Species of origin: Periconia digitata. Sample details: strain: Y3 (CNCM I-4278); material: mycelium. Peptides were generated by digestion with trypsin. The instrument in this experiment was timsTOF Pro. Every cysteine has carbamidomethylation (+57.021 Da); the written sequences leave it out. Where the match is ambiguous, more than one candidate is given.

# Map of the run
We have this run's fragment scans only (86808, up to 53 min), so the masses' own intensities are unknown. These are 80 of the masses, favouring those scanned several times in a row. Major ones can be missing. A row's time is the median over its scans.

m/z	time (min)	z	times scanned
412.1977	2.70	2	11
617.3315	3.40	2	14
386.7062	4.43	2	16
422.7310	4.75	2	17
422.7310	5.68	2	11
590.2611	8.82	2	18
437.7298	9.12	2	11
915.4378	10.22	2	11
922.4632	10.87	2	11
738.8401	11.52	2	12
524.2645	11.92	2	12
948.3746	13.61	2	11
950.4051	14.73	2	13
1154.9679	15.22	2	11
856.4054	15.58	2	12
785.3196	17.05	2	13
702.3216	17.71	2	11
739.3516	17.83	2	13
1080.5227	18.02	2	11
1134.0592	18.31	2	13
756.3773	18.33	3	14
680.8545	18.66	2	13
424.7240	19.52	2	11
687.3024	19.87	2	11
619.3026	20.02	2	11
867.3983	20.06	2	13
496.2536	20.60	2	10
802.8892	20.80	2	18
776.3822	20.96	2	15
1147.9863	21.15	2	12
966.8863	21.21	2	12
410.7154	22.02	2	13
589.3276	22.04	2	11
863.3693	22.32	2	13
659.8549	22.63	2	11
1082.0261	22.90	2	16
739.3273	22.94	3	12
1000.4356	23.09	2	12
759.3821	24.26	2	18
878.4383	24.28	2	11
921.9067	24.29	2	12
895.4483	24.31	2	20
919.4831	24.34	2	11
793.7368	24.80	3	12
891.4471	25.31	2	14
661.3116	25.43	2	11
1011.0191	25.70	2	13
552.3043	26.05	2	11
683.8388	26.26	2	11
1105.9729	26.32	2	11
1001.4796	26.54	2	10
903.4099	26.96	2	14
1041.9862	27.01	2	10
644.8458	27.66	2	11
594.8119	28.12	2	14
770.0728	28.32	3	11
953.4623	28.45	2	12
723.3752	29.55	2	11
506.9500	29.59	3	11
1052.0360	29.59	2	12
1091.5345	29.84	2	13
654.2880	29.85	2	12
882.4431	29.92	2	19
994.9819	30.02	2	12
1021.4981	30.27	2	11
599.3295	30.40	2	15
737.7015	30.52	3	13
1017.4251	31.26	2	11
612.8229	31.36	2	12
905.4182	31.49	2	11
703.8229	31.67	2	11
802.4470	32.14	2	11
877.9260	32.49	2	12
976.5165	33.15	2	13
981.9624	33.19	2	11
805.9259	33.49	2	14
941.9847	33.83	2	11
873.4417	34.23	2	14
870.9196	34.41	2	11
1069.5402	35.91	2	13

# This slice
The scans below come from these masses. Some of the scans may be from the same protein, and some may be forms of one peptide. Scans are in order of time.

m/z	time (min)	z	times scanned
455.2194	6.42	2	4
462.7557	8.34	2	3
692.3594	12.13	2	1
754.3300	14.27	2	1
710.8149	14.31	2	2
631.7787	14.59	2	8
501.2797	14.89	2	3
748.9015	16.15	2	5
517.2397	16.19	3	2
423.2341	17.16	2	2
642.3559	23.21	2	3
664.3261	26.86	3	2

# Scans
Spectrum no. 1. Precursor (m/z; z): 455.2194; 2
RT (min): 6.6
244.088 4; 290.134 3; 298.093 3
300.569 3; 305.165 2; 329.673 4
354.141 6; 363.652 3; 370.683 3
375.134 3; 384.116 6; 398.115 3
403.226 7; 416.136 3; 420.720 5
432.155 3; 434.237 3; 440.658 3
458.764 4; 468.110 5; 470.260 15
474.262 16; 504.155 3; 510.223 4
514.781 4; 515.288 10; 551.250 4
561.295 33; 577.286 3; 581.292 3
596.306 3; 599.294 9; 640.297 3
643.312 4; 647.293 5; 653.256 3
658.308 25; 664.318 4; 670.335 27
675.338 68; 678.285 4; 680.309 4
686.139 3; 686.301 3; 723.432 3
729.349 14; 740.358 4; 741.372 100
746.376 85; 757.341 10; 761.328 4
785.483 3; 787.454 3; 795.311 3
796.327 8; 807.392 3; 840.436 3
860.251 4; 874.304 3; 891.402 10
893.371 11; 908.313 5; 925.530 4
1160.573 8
Leading candidate: YANSAIDR, near certain
Marked peaks: y3 = 403.23 | y4 = 474.26 | y5 = 561.30 | y6-NH3 = 658.31 | y6 = 675.34 | y7-NH3 = 729.35 | y7 = 746.38

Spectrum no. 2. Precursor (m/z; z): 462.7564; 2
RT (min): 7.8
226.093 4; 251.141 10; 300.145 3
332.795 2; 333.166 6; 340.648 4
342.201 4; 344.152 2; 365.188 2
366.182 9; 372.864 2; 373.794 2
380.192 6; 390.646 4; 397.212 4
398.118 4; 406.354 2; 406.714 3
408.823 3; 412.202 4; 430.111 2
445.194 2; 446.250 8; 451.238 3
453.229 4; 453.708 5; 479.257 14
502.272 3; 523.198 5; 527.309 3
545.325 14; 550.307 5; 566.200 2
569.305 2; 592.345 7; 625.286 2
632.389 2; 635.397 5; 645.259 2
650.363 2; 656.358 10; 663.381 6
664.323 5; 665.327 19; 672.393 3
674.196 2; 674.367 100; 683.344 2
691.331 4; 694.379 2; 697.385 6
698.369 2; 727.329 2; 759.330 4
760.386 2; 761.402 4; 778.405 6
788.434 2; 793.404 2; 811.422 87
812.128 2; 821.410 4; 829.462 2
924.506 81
Leading candidate: IHEVLADK, near certain
Marked peaks: internal EVL = 342.20 | b3 = 380.19 | y7-H2O++ = 397.21 | y4 = 446.25 | b4 = 479.26 | y5-H2O = 527.31 | y5 = 545.33 | b5 = 592.35 | y6-H2O = 656.36 | b6 = 663.38 | y6 = 674.37 | b7-H2O = 760.39 | b7 = 778.41 | y7-H2O = 793.40 | y7 = 811.42 | p = 924.51

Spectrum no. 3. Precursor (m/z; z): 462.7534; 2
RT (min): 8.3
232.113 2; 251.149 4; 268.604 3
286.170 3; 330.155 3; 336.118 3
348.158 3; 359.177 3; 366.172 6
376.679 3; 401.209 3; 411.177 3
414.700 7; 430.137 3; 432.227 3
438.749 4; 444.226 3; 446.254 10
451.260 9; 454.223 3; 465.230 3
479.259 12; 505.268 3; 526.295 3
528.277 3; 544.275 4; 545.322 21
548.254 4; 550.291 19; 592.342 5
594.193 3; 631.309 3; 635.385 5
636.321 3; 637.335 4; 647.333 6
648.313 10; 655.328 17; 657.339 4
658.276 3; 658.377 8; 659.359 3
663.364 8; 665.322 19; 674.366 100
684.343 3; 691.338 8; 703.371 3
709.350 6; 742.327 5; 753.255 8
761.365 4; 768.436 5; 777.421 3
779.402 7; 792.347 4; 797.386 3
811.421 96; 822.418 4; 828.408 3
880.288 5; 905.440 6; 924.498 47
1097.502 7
The same precursor as scan 2. Shared peaks include scan 2's b4, b5, y4, y5, y6 and y7.
Leading candidate: IHEVLADK, very likely
Marked peaks: b2 = 251.15 | internal HEV = 366.17 | y4 = 446.25 | a4 = 451.26 | b4 = 479.26 | y5 = 545.32 | b5 = 592.34 | a6 = 635.39 | y6-NH3 = 657.34 | b6 = 663.36 | y6 = 674.37 | y7 = 811.42

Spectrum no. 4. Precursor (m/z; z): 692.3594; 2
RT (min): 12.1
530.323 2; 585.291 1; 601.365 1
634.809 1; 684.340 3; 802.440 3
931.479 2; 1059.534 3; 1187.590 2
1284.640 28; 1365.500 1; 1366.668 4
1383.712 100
Leading candidate: VPQQESNAGLNVK, near certain
Marked peaks: y5 = 530.32 | y11-H2O++ = 585.29 | y6 = 601.37 | y8 = 802.44 | y9 = 931.48 | y10 = 1059.53 | y11 = 1187.59 | y12 = 1284.64 | p = 1383.71

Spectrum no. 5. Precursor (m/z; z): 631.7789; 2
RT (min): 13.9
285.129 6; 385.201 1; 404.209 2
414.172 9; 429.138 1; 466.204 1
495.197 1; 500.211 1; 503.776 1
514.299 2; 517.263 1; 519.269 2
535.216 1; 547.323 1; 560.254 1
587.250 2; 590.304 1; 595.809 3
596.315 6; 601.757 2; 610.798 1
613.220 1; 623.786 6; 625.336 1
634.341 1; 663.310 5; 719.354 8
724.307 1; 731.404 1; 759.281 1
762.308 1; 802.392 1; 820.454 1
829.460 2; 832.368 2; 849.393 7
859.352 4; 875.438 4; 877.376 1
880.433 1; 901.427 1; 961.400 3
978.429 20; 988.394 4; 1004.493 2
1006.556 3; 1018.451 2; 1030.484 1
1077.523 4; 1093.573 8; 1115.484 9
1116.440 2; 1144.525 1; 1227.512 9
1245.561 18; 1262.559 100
Leading candidate: FHEWCVEQK, near certain
Marked peaks: b2 = 285.13 | y3 = 404.21 | b3 = 414.17 | y5 = 663.31 | y6-NH3 = 832.37 | y6 = 849.39 | b6 = 859.35 | y7-NH3 = 961.40 | y7 = 978.43 | b7 = 988.39 | y8 = 1115.48 | b8 = 1116.44 | p = 1262.56

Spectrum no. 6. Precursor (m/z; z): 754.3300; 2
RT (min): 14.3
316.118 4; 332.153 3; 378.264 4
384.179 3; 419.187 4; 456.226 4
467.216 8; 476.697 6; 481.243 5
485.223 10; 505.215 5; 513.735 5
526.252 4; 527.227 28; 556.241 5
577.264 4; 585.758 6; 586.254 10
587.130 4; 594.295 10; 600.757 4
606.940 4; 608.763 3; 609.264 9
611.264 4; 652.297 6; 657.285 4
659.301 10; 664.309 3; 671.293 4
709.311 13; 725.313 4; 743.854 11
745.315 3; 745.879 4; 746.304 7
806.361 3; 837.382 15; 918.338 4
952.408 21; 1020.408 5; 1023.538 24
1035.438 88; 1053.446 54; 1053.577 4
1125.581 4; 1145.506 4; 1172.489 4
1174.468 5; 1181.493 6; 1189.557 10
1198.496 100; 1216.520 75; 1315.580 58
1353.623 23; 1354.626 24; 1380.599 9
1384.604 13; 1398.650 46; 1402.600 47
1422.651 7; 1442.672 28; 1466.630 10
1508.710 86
Leading candidate: HGISAQDQDTYVSS, near certain
Marked peaks: b8++ = 419.19 | b10++ = 527.23 | b6-NH3 = 577.26 | b6 = 594.30 | b11++ = 608.76 | y6 = 671.29 | b7 = 709.31 | p-H2O++ = 745.32 | b8 = 837.38 | b9 = 952.41 | b10-H2O = 1035.44 | b10 = 1053.45 | b11-H2O = 1198.50 | b11 = 1216.52 | b12 = 1315.58 | b13-H2O = 1384.60 | b13 = 1402.60

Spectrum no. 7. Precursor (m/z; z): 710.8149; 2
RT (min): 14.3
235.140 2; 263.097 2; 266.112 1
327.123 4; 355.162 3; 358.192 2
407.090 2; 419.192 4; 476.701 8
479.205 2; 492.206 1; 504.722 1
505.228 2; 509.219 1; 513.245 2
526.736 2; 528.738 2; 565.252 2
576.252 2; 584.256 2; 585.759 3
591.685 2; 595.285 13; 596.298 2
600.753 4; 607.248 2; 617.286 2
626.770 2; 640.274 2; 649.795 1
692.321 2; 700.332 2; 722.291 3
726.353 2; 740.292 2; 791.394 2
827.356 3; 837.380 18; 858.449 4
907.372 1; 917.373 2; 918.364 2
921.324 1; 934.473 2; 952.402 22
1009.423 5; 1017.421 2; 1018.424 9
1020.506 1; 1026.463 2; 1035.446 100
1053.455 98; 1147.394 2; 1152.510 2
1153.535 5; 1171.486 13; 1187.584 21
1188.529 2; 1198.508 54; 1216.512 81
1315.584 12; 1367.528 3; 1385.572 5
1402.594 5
Against scan 6, the neutral mass is about 87.03 Da lighter. Recurring here: that scan's b8, b8++, b9, b10, b11 and b12. Shifted by that mass: that scan's y6 to 584.26 (y5 here).
Leading candidate: HGISAQDQDTYVS, near certain
Marked peaks: b7++ = 355.16 | b8++ = 419.19 | b9++ = 476.70 | y5 = 584.26 | b8 = 837.38 | b9 = 952.40 | y9-NH3 = 1009.42 | b10-H2O = 1035.45 | b10 = 1053.46 | b11-H2O = 1198.51 | b11 = 1216.51 | b12 = 1315.58

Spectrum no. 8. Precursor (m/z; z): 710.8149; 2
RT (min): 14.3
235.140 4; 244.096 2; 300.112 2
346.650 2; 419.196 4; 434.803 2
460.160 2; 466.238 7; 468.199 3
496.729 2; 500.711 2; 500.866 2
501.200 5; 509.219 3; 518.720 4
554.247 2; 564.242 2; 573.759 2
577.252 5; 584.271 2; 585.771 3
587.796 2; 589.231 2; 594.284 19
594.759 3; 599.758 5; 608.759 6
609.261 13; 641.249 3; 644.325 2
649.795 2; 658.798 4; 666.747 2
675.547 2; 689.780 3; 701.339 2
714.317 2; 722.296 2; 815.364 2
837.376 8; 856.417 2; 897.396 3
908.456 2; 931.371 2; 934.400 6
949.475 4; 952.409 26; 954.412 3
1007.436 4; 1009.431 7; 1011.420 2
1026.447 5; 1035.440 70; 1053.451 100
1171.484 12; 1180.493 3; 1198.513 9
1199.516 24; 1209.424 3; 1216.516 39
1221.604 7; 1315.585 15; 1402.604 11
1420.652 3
The same precursor as scan 7 and at about the same time. Recurring here: scan 7's b8, b8++, b9, b10, b11 and b12.
Leading candidate: HGISAQDQDTYVS, near certain
Marked peaks: b7-NH3++ = 346.65 | b8++ = 419.20 | b5 = 466.24 | b9-NH3++ = 468.20 | b10-NH3++ = 518.72 | b11-H2O++ = 599.76 | b11++ = 608.76 | b8 = 837.38 | b9-H2O = 934.40 | b9 = 952.41 | y9 = 1026.45 | b10-H2O = 1035.44 | b10 = 1053.45 | b11-H2O = 1198.51 | b11 = 1216.52 | b12 = 1315.59

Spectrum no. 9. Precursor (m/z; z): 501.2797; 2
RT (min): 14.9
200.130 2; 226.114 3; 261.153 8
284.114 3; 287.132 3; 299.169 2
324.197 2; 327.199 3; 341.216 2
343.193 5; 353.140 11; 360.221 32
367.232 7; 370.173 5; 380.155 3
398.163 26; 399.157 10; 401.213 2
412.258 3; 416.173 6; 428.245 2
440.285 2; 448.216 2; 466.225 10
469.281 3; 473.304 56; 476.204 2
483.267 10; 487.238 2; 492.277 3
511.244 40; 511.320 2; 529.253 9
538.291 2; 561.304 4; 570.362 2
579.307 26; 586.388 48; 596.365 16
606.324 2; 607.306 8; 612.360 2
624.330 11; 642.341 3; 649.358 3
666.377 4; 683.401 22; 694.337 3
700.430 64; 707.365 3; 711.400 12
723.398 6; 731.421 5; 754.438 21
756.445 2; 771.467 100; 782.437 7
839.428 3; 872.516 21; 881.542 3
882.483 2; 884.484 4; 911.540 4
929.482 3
Leading candidate: ETANLIVNK, near certain
Marked peaks: y2 = 261.15 | internal TAN = 287.13 | internal ANL = 299.17 | internal IVN = 327.20 | internal NLI = 341.22 | y3-NH3 = 343.19 | y3 = 360.22 | b4-H2O = 398.16 | b4 = 416.17 | y8-NH3++ = 428.25 | internal NLIV = 440.29 | y4 = 473.30 | p-H2O++ = 492.28 | b5-H2O = 511.24 | b5 = 529.25 | y5 = 586.39 | b6-H2O = 624.33 | b6 = 642.34 | y6-NH3 = 683.40 | y6 = 700.43 | b7-H2O = 723.40 | y7-NH3 = 754.44 | y7 = 771.47 | y8 = 872.52

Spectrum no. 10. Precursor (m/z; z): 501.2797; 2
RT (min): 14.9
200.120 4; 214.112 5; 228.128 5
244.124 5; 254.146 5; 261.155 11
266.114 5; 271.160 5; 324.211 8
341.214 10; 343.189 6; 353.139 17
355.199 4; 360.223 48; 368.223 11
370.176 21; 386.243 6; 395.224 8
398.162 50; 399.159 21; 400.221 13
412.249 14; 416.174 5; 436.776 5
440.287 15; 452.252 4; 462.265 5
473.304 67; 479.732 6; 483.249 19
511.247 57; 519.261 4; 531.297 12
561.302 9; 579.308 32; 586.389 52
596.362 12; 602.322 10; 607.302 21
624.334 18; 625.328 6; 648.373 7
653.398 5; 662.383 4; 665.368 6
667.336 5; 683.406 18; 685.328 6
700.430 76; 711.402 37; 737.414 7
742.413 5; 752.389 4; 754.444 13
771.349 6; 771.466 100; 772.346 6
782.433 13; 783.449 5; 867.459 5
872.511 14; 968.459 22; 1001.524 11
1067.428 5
The same precursor as scan 9 and at about the same time. Shared peaks include that scan's b4, y2, y3, y4, y5, y6, y7 and y8.
Leading candidate: ETANLIVNK, near certain
Marked peaks: y2-NH3 = 244.12 | y2 = 261.16 | internal NLI = 341.21 | y3 = 360.22 | b4-H2O = 398.16 | internal ANLI = 412.25 | b4 = 416.17 | internal NLIV = 440.29 | y4 = 473.30 | b5-H2O = 511.25 | y5 = 586.39 | b6-H2O = 624.33 | y6-NH3 = 683.41 | y6 = 700.43 | y7-NH3 = 754.44 | y7 = 771.47 | y8 = 872.51

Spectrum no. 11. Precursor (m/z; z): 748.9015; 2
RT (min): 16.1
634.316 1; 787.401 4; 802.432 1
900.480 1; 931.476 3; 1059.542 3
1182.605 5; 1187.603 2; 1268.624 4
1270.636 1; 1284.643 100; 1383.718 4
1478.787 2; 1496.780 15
Relative to scan 4, this peptide measures about 113.08 Da heavier. Shared peaks include that scan's y8, y9, y10, y11 and y12.
Leading candidate: IVPQQESNAGLNVK, very likely
Marked peaks: y12-NH3++ = 634.32 | y8 = 802.43 | y9 = 931.48 | y10 = 1059.54 | y11 = 1187.60 | y12 = 1284.64 | y13 = 1383.72

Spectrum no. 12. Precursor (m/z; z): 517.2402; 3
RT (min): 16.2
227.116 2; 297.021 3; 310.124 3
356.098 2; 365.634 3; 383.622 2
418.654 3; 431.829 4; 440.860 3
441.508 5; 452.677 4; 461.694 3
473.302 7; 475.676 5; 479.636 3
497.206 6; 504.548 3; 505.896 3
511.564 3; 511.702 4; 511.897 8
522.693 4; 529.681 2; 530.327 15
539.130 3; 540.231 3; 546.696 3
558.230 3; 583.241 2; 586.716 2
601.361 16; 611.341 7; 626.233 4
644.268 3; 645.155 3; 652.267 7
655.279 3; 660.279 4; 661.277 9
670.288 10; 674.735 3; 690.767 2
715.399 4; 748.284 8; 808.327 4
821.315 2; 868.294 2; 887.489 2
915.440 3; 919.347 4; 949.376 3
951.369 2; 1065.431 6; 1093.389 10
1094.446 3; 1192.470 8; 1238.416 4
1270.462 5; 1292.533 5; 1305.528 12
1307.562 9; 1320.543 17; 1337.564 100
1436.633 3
Leading candidate: IVPQQESNAGLNVK with an iron(III) ion in place of three protons (+52.911 Da); the site is not settled, very likely
Marked peaks: y4 = 473.30 | p-NH3+++ = 511.56 | y5 = 530.33 | y6 = 601.36 | y12-H2O++ = 660.28 | y7 = 715.40 | b6 = 748.28 | b8 = 949.38 | y10-H2O = 1094.45 | y12-NH3 = 1320.54 | y12 = 1337.56 | y13 = 1436.63

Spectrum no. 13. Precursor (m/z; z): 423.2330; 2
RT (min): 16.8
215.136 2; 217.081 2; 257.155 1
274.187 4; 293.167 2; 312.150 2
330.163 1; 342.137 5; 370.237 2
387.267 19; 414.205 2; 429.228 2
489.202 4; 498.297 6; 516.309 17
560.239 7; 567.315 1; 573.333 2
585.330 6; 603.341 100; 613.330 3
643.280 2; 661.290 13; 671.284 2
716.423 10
Leading candidate: ELSEIVR, near certain
Marked peaks: a2 = 215.14 | internal SE = 217.08 | y2-NH3 = 257.16 | y2 = 274.19 | y5-H2O++ = 293.17 | b3-H2O = 312.15 | b3 = 330.16 | y3-NH3 = 370.24 | y3 = 387.27 | internal SEIV = 429.23 | y4-H2O = 498.30 | y4 = 516.31 | y5-H2O = 585.33 | y5 = 603.34 | y6 = 716.42

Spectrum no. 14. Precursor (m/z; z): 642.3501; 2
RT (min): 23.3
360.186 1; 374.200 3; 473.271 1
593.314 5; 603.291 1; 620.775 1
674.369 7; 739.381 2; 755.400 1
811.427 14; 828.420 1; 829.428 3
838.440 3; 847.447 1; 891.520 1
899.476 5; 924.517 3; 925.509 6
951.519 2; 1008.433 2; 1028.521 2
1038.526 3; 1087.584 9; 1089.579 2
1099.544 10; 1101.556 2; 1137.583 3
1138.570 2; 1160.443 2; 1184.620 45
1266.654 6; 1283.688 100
Against scan 2, the neutral mass is about 359.19 Da heavier. Recurring here: scan 2's y6 and y7. Shifted by that mass: scan 2's b3 to 739.38 (b6 here), b4 to 838.44 (b7 here), b5 to 951.52 (b8 here), b7 to 1137.58 (b10 here).
Leading candidate: VPYIHEVLADK, near certain
Marked peaks: b3 = 360.19 | b4 = 473.27 | y6 = 674.37 | b6 = 739.38 | y7 = 811.43 | b7 = 838.44 | y8 = 924.52 | b8 = 951.52 | y9 = 1087.58 | b10 = 1137.58 | y10 = 1184.62 | p = 1283.69

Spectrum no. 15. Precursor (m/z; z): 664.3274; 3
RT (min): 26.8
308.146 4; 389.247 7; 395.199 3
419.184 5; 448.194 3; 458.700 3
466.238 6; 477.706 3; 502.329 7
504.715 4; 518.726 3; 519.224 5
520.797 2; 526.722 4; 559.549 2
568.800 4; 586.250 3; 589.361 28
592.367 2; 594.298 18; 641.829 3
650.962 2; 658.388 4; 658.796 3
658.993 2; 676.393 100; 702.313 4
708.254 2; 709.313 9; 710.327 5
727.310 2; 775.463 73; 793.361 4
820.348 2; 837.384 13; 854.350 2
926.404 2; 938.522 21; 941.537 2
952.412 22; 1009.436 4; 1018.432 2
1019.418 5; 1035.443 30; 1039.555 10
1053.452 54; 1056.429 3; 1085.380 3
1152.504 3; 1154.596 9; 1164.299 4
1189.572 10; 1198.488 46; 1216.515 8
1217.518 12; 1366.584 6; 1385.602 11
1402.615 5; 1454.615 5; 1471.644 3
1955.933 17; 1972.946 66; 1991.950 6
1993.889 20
Compared with scan 6, this peptide measures about 483.31 Da heavier. Shared peaks include scan 6's b6, b7, b8, b9, b10, b11 and b13. Moved by the same mass: that scan's y6 to 1154.60 (y10 here).
Leading candidate: HGISAQDQDTYVSSIITR, near certain
Marked peaks: y3 = 389.25 | b4 = 395.20 | b5 = 466.24 | y4 = 502.33 | y10-H2O++ = 568.80 | y5 = 589.36 | b6 = 594.30 | y11++ = 641.83 | y6-H2O = 658.39 | y6 = 676.39 | b7 = 709.31 | y7 = 775.46 | b15-NH3++ = 793.36 | b8-NH3 = 820.35 | b8 = 837.38 | y8 = 938.52 | b9 = 952.41 | b10-H2O = 1035.44 | b10 = 1053.45 | y10 = 1154.60 | b11-H2O = 1198.49 | b11 = 1216.52 | b13-NH3 = 1385.60 | b13 = 1402.62 | b14-H2O = 1471.64

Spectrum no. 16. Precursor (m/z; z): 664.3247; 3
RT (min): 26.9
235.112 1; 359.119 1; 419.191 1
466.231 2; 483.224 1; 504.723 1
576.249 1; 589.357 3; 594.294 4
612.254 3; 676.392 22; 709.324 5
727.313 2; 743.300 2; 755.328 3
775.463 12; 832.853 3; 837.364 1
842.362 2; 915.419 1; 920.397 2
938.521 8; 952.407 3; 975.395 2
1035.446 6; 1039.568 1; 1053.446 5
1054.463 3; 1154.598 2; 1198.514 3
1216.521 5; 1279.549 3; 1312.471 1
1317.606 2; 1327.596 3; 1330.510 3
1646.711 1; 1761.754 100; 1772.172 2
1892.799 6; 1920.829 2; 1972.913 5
Same precursor as scan 15 and at about the same time. Shared peaks include that scan's b9, b10, b11, y5, y6, y7, y8 and y10.
Leading candidate: HGISAQDQDTYVSSIITR, very likely
Marked peaks: internal DQD = 359.12 | b8++ = 419.19 | b5 = 466.23 | y5 = 589.36 | b6 = 594.29 | y6 = 676.39 | b7 = 709.32 | y7 = 775.46 | b8 = 837.36 | y8 = 938.52 | b9 = 952.41 | b10-H2O = 1035.45 | y9 = 1039.57 | b10 = 1053.45 | y10 = 1154.60 | b11-H2O = 1198.51 | b11 = 1216.52

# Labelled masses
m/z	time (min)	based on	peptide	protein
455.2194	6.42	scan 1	YANSAIDR	Mannitol-1-phosphate 5-dehydrogenase (A0A9W4XR37)
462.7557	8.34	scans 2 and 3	IHEVLADK	Mannitol-1-phosphate 5-dehydrogenase (A0A9W4XR37)
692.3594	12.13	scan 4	VPQQESNAGLNVK	Mannitol-1-phosphate 5-dehydrogenase (A0A9W4XR37)
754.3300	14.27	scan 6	HGISAQDQDTYVSS	Mannitol-1-phosphate 5-dehydrogenase (A0A9W4XR37)
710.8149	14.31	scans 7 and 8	HGISAQDQDTYVS	Mannitol-1-phosphate 5-dehydrogenase (A0A9W4XR37)
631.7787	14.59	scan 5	FHEWCVEQK	Mannitol-1-phosphate 5-dehydrogenase (A0A9W4XR37)
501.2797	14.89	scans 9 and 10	ETANLIVNK	Mannitol-1-phosphate 5-dehydrogenase (A0A9W4XR37)
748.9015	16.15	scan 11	IVPQQESNAGLNVK	Mannitol-1-phosphate 5-dehydrogenase (A0A9W4XR37)
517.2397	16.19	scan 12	IVPQQESNAGLNVK plus an iron(III) ion in place of three protons (+52.911 Da), site not determined	Mannitol-1-phosphate 5-dehydrogenase (A0A9W4XR37)
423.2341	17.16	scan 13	ELSEIVR	Mannitol-1-phosphate 5-dehydrogenase (A0A9W4XR37)
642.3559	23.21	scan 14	VPYIHEVLADK	Mannitol-1-phosphate 5-dehydrogenase (A0A9W4XR37)
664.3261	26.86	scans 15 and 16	HGISAQDQDTYVSSIITR	Mannitol-1-phosphate 5-dehydrogenase (A0A9W4XR37)

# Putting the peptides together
- Scans 1, 2, 3, 4, 5, 6, 7, 8, 9, 10, 11, 12, 13, 14, 15 and 16: 11 peptides of Mannitol-1-phosphate 5-dehydrogenase (PDIGIT_LOCUS10693, A0A9W4XR37). These scans cover residues 156-177, 181-189, 236-253 and 258-284 of its 389 residues.